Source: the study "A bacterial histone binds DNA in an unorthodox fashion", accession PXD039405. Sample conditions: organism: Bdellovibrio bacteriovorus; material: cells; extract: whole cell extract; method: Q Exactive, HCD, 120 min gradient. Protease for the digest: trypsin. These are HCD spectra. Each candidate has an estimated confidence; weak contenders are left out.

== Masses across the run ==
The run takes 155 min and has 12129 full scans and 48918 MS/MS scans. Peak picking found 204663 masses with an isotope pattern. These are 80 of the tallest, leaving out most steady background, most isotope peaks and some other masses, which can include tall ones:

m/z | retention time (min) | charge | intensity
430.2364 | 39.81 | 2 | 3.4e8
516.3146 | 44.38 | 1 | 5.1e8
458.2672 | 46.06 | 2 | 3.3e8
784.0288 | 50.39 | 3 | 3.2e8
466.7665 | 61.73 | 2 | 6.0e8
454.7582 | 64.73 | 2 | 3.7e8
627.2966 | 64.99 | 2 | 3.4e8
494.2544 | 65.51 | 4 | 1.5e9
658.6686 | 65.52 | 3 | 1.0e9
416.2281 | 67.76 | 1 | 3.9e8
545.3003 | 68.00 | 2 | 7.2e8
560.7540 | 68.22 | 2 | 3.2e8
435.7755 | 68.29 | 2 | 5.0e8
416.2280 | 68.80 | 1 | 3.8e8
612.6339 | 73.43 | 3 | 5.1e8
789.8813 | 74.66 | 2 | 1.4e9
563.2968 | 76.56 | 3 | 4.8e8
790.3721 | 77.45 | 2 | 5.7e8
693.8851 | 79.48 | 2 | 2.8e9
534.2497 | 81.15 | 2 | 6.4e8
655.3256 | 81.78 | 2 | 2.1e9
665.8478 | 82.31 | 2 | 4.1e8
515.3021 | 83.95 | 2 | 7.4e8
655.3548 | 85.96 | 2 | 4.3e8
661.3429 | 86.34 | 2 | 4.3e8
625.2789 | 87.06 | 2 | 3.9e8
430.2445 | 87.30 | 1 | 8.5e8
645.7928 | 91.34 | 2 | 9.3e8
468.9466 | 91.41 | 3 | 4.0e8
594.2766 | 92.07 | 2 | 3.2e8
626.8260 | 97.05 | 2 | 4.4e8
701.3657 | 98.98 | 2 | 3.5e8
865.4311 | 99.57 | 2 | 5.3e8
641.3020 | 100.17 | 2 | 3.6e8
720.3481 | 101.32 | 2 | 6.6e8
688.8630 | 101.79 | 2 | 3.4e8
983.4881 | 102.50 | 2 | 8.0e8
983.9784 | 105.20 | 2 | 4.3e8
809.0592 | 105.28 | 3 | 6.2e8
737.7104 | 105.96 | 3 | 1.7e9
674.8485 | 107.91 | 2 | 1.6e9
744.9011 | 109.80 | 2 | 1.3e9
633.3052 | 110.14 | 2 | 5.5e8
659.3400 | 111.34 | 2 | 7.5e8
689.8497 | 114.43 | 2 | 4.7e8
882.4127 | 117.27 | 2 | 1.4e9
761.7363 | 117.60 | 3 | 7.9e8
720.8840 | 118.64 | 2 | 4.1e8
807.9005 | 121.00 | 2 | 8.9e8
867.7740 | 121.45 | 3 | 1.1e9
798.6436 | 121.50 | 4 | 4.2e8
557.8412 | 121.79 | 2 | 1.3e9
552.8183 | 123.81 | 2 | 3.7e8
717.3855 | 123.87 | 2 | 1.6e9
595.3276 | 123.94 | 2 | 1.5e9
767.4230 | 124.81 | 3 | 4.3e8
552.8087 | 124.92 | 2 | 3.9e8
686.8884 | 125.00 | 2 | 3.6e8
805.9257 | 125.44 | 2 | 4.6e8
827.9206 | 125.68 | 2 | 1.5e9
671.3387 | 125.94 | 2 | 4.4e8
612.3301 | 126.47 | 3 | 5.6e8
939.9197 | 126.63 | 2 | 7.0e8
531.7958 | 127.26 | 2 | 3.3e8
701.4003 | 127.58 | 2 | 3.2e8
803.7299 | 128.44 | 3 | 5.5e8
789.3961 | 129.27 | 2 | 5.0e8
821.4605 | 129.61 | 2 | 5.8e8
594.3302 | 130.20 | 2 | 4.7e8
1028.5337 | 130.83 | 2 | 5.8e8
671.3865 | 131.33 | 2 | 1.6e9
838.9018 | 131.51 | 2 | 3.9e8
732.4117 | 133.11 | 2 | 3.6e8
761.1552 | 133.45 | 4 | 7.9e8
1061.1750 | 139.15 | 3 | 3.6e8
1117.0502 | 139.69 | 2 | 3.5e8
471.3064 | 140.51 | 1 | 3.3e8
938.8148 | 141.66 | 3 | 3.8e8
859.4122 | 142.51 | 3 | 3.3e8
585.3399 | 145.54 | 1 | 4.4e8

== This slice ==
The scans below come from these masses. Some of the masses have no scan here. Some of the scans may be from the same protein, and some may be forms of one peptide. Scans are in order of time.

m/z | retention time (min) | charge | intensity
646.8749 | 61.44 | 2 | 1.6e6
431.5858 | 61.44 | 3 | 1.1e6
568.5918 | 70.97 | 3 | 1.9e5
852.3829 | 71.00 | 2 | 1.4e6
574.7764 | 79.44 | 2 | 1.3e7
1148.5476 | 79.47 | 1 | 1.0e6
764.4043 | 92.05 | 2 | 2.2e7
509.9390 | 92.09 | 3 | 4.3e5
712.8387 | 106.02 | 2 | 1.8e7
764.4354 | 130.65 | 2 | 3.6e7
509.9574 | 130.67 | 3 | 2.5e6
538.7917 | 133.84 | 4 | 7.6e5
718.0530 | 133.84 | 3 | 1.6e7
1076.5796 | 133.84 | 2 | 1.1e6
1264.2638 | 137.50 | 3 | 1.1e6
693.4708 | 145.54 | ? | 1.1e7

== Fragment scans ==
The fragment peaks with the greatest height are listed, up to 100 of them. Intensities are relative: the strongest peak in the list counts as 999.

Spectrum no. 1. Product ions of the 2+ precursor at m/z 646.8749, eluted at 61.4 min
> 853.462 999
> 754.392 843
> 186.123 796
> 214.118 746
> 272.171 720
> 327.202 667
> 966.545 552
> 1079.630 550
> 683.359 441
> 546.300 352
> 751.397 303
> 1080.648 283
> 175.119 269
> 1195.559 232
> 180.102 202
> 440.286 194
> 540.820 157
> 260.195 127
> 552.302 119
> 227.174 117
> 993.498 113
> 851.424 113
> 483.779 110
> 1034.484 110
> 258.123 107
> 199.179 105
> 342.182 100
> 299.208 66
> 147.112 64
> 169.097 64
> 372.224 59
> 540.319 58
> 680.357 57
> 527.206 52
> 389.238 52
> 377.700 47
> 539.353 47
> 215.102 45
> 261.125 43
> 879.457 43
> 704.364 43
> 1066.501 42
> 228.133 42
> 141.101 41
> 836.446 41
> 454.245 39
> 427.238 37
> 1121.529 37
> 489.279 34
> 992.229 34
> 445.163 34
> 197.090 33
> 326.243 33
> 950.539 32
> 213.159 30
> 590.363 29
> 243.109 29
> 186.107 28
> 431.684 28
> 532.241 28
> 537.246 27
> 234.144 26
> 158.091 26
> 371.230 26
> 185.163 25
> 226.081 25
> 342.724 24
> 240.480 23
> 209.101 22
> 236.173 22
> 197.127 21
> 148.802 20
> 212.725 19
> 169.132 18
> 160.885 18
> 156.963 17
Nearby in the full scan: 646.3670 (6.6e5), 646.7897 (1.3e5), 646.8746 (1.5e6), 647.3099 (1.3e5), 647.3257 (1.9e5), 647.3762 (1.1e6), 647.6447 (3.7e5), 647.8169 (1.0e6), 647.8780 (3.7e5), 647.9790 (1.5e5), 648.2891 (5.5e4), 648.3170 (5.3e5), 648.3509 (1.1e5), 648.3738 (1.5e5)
Match: NVLIVAHGNSLR (0.99)
Ions assigned:
- 158.091: y(1)-NH3
- 175.119: y(1)
- 185.163: int. VL-CO
- 186.123: a(2)
- 197.090: b(2)-NH3
- 199.179: int. LI-CO
- 209.101: int. AH
- 213.159: int. VL
- 214.118: b(2)
- 227.174: int. LI
- 299.208: a(3)
- 326.243: int. VLI
- 327.202: b(3)
- 342.182: y(6)++
- 377.700: y(7)++
- 427.238: y(8)++
- 440.286: b(4)
- 483.779: y(9)++
- 489.279: y(4)
- 539.353: b(5)
- 540.319: y(10)++
- 546.300: y(5)
- 683.359: y(6)
- 754.392: y(7)
- 853.462: y(8)
- 966.545: y(9)
- 1079.630: y(10)

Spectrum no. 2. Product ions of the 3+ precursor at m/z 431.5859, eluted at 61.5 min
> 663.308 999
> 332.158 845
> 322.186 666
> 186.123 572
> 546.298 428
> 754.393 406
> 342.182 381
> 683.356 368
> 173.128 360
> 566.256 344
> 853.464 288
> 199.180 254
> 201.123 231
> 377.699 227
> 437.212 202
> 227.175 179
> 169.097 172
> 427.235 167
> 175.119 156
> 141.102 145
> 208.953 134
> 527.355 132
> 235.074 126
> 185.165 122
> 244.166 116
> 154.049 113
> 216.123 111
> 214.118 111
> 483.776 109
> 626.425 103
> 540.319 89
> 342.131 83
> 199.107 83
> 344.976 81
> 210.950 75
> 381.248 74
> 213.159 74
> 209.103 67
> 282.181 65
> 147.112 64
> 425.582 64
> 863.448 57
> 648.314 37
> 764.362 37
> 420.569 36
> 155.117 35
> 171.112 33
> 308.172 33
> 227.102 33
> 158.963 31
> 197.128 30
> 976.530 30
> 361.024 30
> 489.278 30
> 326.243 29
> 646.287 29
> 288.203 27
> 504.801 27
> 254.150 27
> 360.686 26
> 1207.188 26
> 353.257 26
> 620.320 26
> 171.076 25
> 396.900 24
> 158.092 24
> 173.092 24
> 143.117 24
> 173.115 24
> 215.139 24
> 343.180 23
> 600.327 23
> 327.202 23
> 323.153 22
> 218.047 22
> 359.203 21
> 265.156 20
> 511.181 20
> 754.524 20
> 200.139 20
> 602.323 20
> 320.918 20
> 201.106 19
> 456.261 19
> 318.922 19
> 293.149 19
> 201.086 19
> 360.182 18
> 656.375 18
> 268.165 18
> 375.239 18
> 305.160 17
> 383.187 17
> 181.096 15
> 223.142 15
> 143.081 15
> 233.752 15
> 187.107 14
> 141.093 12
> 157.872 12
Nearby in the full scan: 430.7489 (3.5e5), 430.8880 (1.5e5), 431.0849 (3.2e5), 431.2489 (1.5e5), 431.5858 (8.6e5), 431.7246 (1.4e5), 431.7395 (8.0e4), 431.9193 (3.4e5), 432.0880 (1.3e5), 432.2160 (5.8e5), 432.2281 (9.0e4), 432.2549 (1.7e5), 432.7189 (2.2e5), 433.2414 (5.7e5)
The same neutral mass as scan 1, at another charge and at about the same time. Shared peaks include that scan's y(6), y(6)++, y(7), y(7)++, y(8), y(8)++, y(9)++ and y(10)++.
Match: NVLIVAHGNSLR (0.99)
Ions assigned:
- 158.092: y(1)-NH3
- 175.119: y(1)
- 186.123: a(2)
- 214.118: b(2)
- 288.203: y(2)
- 308.172: int. VAH
- 326.243: int. VLI
- 327.202: b(3)
- 342.182: y(6)++
- 377.699: y(7)++
- 425.582: precursor-H2O+++
- 427.235: y(8)++
- 483.776: y(9)++
- 489.278: y(4)
- 540.319: y(10)++
- 546.298: y(5)
- 683.356: y(6)
- 754.393: y(7)
- 853.464: y(8)

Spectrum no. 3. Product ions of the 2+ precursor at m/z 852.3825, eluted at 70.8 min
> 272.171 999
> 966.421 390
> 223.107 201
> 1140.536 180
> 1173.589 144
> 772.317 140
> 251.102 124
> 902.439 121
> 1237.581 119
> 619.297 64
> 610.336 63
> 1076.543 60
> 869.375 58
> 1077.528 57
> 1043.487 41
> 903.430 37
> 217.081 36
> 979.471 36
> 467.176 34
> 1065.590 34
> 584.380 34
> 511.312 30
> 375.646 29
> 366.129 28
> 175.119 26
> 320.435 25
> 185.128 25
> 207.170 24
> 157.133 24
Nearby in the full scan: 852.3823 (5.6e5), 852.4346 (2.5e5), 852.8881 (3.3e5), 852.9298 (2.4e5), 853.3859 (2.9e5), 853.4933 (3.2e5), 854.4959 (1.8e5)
Match: SYDTPPPPM[+15.9949]EVSDPR (0.99)
Ions assigned:
- 175.119: y(1)
- 217.081: int. DT
- 223.107: a(2)
- 251.102: b(2)
- 272.171: y(2)
- 366.129: b(3)
- 467.176: b(4)
- 619.297: y(11)++
- 1043.487: y(9)
- 1076.543: y(10)-CH4SO
- 1140.536: y(10)
- 1173.589: y(11)-CH4SO
- 1237.581: y(11)

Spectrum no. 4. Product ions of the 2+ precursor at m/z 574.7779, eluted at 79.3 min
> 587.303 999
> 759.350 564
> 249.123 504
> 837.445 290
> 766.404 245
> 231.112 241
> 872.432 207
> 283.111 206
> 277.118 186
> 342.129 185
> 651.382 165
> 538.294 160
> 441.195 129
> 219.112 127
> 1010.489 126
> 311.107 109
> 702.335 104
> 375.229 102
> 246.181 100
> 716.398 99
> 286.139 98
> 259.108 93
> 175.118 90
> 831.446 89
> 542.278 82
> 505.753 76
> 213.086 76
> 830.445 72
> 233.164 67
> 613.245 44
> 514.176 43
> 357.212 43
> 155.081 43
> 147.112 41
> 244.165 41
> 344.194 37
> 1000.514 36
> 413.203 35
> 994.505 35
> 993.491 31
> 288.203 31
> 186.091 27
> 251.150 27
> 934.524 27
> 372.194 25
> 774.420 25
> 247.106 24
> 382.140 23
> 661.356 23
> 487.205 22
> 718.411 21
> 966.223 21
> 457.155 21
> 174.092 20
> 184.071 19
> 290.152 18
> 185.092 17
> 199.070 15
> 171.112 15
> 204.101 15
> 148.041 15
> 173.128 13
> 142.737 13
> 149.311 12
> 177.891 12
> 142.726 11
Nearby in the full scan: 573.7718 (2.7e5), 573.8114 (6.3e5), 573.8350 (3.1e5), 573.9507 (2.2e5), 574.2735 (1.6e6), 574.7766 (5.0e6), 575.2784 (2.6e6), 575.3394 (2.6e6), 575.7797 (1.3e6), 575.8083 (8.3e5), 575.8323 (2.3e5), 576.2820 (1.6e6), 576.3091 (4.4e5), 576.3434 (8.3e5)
Match: EFIGDPDEVK (0.99)
Ions assigned:
- 147.112: y(1)
- 171.112: int. IG
- 185.092: int. DP-CO
- 213.086: int. DP
- 246.181: y(2)
- 249.123: a(2)
- 259.108: b(2)-H2O
- 277.118: b(2)
- 286.139: int. IGD
- 342.129: int. PDE
- 357.212: y(3)-H2O
- 372.194: b(3)-H2O
- 375.229: y(3)
- 441.195: int. PDEV
- 457.155: int. DPDE
- 587.303: y(5)
- 702.335: y(6)
- 759.350: y(7)
- 872.432: y(8)

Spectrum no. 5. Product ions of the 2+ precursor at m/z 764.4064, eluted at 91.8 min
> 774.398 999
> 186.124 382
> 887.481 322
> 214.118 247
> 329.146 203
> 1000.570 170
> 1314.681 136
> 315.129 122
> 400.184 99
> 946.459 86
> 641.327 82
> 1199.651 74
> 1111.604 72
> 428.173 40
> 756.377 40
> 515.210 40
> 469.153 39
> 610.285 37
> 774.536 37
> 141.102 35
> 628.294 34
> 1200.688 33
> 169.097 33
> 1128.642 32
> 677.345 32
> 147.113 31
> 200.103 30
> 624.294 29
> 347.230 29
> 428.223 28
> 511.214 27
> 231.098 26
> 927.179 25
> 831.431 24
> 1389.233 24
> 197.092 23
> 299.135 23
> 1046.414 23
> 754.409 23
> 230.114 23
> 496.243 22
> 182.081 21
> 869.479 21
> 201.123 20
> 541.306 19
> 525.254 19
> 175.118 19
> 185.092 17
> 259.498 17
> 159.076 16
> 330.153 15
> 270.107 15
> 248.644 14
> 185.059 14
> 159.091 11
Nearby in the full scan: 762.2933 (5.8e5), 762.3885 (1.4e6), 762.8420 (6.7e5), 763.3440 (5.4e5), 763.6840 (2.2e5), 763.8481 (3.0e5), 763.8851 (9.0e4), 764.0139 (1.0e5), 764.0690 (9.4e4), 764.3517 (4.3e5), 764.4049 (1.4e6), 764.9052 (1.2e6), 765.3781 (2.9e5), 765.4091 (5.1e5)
Match: NVDAQLLPSNESLK (0.99)
Ions assigned:
- 147.113: y(1)
- 185.092: int. PS
- 186.124: a(2)
- 197.092: b(2)-NH3
- 200.103: int. AQ
- 201.123: int. SL
- 214.118: b(2)
- 299.135: int. PSN
- 315.129: int. DAQ
- 329.146: b(3)
- 347.230: y(3)
- 400.184: b(4)
- 511.214: b(5)-NH3
- 515.210: int. PSNES
- 624.294: b(6)-NH3
- 628.294: int. PSNESL
- 641.327: b(6)
- 677.345: y(6)
- 754.409: b(7)
- 756.377: y(7)-H2O
- 774.398: y(7)
- 869.479: y(8)-H2O
- 887.481: y(8)
- 1000.570: y(9)
- 1111.604: y(10)-NH3
- 1128.642: y(10)
- 1199.651: y(11)
- 1314.681: y(12)

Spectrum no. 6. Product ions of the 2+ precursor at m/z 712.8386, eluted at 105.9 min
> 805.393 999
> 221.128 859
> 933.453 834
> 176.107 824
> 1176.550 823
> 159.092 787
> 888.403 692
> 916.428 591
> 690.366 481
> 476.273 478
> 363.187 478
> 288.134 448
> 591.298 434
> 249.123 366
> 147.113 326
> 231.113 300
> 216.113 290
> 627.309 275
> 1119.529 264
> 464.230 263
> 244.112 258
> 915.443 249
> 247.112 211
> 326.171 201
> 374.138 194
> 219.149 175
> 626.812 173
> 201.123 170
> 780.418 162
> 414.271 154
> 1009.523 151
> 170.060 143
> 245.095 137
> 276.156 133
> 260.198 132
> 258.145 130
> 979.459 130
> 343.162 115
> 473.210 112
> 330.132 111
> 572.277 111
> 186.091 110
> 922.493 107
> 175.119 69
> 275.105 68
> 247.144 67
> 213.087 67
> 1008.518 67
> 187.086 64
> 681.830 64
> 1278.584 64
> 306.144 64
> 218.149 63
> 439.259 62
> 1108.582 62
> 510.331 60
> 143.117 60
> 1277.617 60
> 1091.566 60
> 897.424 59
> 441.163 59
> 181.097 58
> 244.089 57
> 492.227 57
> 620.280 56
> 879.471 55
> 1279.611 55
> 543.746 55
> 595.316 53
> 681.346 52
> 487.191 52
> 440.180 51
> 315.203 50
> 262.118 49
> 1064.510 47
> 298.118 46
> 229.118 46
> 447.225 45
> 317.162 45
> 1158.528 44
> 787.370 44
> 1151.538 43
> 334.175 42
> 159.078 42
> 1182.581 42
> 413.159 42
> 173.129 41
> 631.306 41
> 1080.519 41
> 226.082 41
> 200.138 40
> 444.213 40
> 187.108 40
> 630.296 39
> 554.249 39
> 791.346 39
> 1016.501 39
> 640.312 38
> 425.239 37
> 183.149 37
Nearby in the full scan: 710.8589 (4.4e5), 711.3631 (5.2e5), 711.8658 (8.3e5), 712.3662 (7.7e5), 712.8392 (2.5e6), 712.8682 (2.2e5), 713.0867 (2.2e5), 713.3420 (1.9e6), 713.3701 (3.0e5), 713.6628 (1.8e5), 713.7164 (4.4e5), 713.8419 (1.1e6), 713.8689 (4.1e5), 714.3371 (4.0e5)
Match: FTGWQDVDLSEK (0.99)
Ions assigned:
- 147.113: y(1)
- 159.078: int. TG
- 159.092: immonium W
- 173.129: int. LS-CO
- 201.123: int. LS
- 221.128: a(2)
- 229.118: int. DL
- 231.113: b(2)-H2O
- 249.123: b(2)
- 258.145: y(2)-H2O
- 276.156: y(2)
- 288.134: b(3)-H2O
- 306.144: b(3)
- 330.132: int. DVD
- 343.162: int. QDV
- 363.187: y(3)
- 464.230: a(4)
- 476.273: y(4)
- 487.191: int. GWQD
- 492.227: b(4)
- 591.298: y(5)
- 620.280: b(5)
- 630.296: y(11)-H2O++
- 690.366: y(6)
- 805.393: y(7)
- 915.443: y(8)-H2O
- 916.428: y(8)-NH3
- 933.453: y(8)
- 1119.529: y(9)
- 1158.528: y(10)-H2O
- 1176.550: y(10)
- 1277.617: y(11)

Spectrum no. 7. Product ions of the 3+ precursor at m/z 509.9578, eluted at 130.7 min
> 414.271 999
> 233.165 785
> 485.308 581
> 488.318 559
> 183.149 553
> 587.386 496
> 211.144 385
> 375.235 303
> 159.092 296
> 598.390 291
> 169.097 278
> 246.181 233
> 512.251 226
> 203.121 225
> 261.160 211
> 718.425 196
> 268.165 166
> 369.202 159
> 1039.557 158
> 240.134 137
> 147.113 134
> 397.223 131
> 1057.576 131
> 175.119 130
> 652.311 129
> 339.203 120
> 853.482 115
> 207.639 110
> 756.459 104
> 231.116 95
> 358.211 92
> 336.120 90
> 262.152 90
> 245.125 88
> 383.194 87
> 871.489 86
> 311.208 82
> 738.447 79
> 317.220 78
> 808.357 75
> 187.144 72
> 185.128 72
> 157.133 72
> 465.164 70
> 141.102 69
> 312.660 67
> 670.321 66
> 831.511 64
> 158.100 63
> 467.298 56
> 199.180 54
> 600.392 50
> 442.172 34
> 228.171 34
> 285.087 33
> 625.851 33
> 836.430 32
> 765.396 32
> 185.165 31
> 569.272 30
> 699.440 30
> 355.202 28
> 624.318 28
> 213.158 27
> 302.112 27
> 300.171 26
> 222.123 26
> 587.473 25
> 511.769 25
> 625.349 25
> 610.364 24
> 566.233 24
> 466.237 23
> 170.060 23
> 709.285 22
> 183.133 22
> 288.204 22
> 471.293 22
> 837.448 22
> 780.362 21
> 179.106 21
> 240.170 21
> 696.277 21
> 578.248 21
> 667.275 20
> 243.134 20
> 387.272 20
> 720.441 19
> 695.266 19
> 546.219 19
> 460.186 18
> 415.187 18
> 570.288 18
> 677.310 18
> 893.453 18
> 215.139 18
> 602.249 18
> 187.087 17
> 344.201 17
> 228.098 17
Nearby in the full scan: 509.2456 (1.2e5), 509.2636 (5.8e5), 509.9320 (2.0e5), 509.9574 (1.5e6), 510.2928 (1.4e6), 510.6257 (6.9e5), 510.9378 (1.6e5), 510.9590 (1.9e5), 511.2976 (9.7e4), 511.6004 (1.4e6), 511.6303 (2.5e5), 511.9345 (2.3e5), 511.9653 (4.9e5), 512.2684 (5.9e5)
Match: FLPLWDGTIAPAVK (0.99)
Ions assigned:
- 141.102: int. AP-CO
- 147.113: y(1)
- 157.133: int. IA-CO
- 159.092: immonium W
- 169.097: int. AP
- 183.149: int. LP-CO
- 185.128: int. IA
- 187.144: int. TI-CO
- 207.639: y(4)++
- 211.144: int. LP
- 215.139: int. TI
- 228.171: y(2)-H2O
- 233.165: a(2)
- 240.134: int. APA
- 246.181: y(2)
- 261.160: b(2)
- 268.165: int. PAV
- 300.171: int. LW
- 302.112: int. WD
- 317.220: y(3)
- 339.203: int. APAV
- 358.211: b(3)
- 397.223: int. PLW
- 414.271: y(4)
- 460.186: int. WDGT
- 471.293: b(4)
- 485.308: y(5)
- 512.251: int. PLWD
- 569.272: int. PLWDG
- 598.390: y(6)
- 625.349: y(12)-H2O++
- 625.851: y(12)-H2O++ isotope
- 670.321: int. PLWDGT
- 699.440: y(7)
- 738.447: y(8)-H2O
- 756.459: y(8)
- 853.482: y(9)-H2O
- 871.489: y(9)
- 1039.557: y(10)-H2O
- 1057.576: y(10)

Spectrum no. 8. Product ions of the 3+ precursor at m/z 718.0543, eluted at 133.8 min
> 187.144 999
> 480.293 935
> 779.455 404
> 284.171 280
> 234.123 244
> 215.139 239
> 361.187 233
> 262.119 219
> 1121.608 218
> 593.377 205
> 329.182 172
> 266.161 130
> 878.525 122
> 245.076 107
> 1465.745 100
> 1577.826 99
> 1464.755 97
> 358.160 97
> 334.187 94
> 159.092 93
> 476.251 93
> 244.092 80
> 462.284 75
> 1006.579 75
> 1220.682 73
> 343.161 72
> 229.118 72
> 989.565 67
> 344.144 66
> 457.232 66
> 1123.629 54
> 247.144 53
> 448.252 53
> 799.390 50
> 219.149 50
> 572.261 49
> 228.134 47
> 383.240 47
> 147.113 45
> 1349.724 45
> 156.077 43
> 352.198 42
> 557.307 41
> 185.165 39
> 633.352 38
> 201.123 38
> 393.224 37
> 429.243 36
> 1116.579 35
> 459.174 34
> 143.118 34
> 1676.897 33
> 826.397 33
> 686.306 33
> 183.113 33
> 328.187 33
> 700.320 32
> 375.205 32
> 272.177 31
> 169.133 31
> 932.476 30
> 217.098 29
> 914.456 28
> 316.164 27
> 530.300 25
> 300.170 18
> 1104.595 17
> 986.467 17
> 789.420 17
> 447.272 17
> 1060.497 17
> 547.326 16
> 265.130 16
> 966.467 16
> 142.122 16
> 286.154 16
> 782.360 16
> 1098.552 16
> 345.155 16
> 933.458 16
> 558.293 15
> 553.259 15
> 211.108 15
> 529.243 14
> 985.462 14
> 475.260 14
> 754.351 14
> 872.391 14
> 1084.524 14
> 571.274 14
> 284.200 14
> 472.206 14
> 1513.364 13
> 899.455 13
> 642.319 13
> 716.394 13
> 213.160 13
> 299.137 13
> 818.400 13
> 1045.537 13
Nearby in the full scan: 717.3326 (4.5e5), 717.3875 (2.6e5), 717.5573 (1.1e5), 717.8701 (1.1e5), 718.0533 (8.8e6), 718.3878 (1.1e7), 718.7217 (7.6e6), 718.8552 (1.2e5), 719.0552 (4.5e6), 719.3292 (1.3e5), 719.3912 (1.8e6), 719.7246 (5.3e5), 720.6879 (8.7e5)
Match: TLNFVLDEVDQVWLPVHK (0.99)
Ions assigned:
- 147.113: y(1)
- 159.092: immonium W
- 185.165: int. VL-CO
- 187.144: a(2)
- 201.123: int. LD-CO
- 213.160: int. VL
- 215.139: b(2)
- 219.149: int. FV-CO
- 228.134: int. LN
- 229.118: int. LD
- 234.123: int. NF-CO
- 244.092: int. DQ
- 245.076: int. DE
- 247.144: int. FV
- 262.119: int. NF
- 266.161: y(2)-H2O
- 272.177: int. WL-CO
- 284.171: y(2)
- 286.154: int. VW
- 300.170: int. WL
- 328.187: int. VLD
- 329.182: b(3)
- 334.187: int. PVH
- 343.161: int. VDQ
- 344.144: int. DEV
- 358.160: int. LDE
- 361.187: int. NFV
- 375.205: int. LNF
- 383.240: y(3)
- 447.272: int. LPVH
- 448.252: a(4)
- 457.232: int. VLDE
- 459.174: int. DEVD
- 462.284: y(4)-H2O
- 472.206: int. EVDQ
- 476.251: b(4)
- 480.293: y(4)
- 529.243: int. DQVW
- 557.307: b(5)-H2O
- 558.293: b(5)-NH3
- 593.377: y(5)
- 779.455: y(6)
- 789.420: y(13)++
- 878.525: y(7)
- 914.456: b(8)-H2O
- 932.476: b(8)
- 989.565: y(8)-NH3
- 1006.579: y(8)
- 1121.608: y(9)
- 1220.682: y(10)
- 1349.724: y(11)
- 1464.755: y(12)
- 1577.826: y(13)
- 1676.897: y(14)

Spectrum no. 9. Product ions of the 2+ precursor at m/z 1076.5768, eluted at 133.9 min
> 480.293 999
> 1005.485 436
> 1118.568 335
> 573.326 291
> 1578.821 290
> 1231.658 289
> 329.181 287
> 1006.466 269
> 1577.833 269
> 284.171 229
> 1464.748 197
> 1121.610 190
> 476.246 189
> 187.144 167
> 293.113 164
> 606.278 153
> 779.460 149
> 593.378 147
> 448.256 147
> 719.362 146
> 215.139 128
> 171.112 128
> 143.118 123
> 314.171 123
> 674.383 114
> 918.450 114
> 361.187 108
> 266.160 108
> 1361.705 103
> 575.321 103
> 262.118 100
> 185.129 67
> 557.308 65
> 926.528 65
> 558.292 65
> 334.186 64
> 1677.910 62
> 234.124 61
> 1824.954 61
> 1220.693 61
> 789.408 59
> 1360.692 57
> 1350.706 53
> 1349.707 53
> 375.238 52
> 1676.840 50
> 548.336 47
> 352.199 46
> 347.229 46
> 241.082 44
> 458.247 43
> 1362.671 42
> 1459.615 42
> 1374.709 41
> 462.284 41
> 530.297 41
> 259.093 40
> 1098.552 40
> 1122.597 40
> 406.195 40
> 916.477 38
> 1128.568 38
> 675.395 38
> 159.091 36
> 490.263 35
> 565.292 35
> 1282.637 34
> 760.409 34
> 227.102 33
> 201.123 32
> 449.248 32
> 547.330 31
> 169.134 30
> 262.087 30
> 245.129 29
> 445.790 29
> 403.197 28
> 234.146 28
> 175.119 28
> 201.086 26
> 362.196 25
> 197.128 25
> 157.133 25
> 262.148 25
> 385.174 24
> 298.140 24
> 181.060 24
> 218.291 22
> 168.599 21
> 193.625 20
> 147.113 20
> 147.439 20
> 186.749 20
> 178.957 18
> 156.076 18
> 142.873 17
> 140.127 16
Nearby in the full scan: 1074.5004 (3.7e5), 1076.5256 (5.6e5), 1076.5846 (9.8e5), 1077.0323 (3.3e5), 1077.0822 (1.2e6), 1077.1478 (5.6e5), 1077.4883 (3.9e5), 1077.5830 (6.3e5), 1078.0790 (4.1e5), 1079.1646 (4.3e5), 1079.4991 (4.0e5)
Same neutral mass as scan 8, in a different charge state and at about the same time. Shared peaks include scan 8's y(4), y(5), y(6), y(9), y(10), y(11), y(12) and y(13).
Match: TLNFVLDEVDQVWLPVHK (0.99)
Ions assigned:
- 147.113: y(1)
- 159.091: immonium W
- 187.144: a(2)
- 197.128: b(2)-H2O
- 215.139: b(2)
- 266.160: y(2)-H2O
- 284.171: y(2)
- 329.181: b(3)
- 334.186: int. PVH
- 361.187: int. NFV
- 448.256: a(4)
- 462.284: y(4)-H2O
- 476.246: b(4)
- 480.293: y(4)
- 557.308: b(5)-H2O
- 558.292: b(5)-NH3
- 575.321: b(5)
- 593.378: y(5)
- 779.460: y(6)
- 1121.610: y(9)
- 1128.568: b(10)-H2O
- 1220.693: y(10)
- 1349.707: y(11)
- 1350.706: y(11) isotope
- 1464.748: y(12)
- 1577.833: y(13)

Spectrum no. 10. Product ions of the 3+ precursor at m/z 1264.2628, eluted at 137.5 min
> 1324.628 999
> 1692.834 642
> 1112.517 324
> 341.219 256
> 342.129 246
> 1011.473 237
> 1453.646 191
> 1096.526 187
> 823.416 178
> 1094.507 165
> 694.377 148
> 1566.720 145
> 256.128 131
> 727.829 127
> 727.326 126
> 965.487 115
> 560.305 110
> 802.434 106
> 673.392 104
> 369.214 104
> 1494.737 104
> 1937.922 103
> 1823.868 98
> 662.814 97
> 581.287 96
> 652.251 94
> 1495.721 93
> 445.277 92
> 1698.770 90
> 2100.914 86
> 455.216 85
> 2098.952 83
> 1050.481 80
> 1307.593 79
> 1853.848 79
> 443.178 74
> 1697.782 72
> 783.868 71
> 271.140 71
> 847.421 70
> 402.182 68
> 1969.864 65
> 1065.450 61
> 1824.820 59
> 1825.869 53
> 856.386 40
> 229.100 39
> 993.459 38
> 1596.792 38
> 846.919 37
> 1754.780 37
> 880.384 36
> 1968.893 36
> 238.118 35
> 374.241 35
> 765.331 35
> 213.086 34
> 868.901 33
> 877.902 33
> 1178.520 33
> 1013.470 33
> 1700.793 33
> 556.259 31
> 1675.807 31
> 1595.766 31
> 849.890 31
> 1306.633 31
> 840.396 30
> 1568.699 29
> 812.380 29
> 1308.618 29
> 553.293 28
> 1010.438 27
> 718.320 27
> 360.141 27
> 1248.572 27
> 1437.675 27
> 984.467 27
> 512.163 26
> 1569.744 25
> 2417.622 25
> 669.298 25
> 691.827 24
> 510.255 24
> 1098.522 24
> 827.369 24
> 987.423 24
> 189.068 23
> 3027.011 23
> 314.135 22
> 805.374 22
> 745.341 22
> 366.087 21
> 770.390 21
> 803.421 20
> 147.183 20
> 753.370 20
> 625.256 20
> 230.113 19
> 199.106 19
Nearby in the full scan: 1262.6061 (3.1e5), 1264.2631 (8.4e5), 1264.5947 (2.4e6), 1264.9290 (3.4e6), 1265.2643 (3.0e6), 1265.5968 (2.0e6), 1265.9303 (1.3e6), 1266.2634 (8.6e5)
Match: ALMQHLEGMTPDEIMGVNMPTGIPMMYELDANLK (0.99)
Ions assigned:
- 189.068: int. GM
- 199.106: int. TP
- 213.086: int. PD
- 229.100: int. MP
- 238.118: int. PTG-H2O
- 256.128: int. PTG
- 271.140: int. GVN
- 314.135: int. TPD
- 342.129: int. PDE
- 360.141: int. PMM
- 369.214: int. PTGI
- 374.241: y(3)
- 402.182: int. MGVN
- 443.178: int. TPDE
- 445.277: y(4)
- 455.216: int. PDEI
- 553.293: a(5)
- 560.305: y(5)
- 581.287: b(5)
- 652.251: int. PMMYE
- 662.814: b(12)++
- 673.392: y(6)
- 694.377: b(6)
- 718.320: b(13)-H2O++
- 727.326: b(13)++
- 727.829: b(13)++ isotope
- 765.331: int. PMMYEL
- 783.868: b(14)++
- 802.434: y(7)
- 823.416: b(7)
- 840.396: b(15)-H2O++
- 846.919: y(15)++
- 847.421: y(15)++ isotope
- 868.901: b(16)-H2O++
- 877.902: b(16)++
- 965.487: y(8)
- 984.467: b(18)++
- 993.459: b(9)-H2O
- 1011.473: b(9)
- 1094.507: b(10)-H2O
- 1096.526: y(9)
- 1098.522: b(20)++
- 1112.517: b(10)
- 1306.633: y(11)-H2O
- 1307.593: b(12)-NH3
- 1324.628: b(12)
- 1453.646: b(13)
- 1494.737: y(13)
- 1566.720: b(14)
- 1595.766: y(14)
- 1675.807: y(15)-NH3
- 1692.834: y(15)
- 1697.782: b(15)
- 1754.780: b(16)
- 1823.868: y(16)
- 1825.869: a(17)
- 1853.848: b(17)
- 1937.922: y(17)
- 2098.952: b(19)

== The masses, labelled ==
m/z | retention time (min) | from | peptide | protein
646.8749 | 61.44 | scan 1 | NVLIVAHGNSLR | gpmA
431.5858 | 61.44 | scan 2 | NVLIVAHGNSLR | gpmA
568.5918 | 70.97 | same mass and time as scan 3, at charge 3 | SYDTPPPPM[+15.9949]EVSDPR | gpmA
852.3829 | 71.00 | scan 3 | SYDTPPPPM[+15.9949]EVSDPR | gpmA
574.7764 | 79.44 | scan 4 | EFIGDPDEVK | gpmA
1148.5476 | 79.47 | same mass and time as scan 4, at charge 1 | EFIGDPDEVK | gpmA
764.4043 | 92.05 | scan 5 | NVDAQLLPSNESLK | gpmA
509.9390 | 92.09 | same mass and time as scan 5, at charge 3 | NVDAQLLPSNESLK | gpmA
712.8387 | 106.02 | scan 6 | FTGWQDVDLSEK | gpmA
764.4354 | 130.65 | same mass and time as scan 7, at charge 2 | FLPLWDGTIAPAVK | gpmA
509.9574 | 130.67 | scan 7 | FLPLWDGTIAPAVK | gpmA
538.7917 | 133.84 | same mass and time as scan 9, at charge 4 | TLNFVLDEVDQVWLPVHK | gpmA
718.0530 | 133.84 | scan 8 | TLNFVLDEVDQVWLPVHK | gpmA
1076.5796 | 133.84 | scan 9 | TLNFVLDEVDQVWLPVHK | gpmA
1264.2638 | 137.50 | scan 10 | ALMQHLEGMTPDEIMGVNMPTGIPMMYELDANLK | gpmA
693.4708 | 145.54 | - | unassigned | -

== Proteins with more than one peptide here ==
- Scans 1, 2, 3, 4, 5, 6, 7, 8, 9 and 10: 8 peptides of 2,3-bisphosphoglycerate-dependent phosphoglycerate mutase (gpmA, Q6MJP3). These scans cover residues 20-31, 64-81, 116-130, 140-153, 159-172, 176-221 and 226-235 of its 248 residues.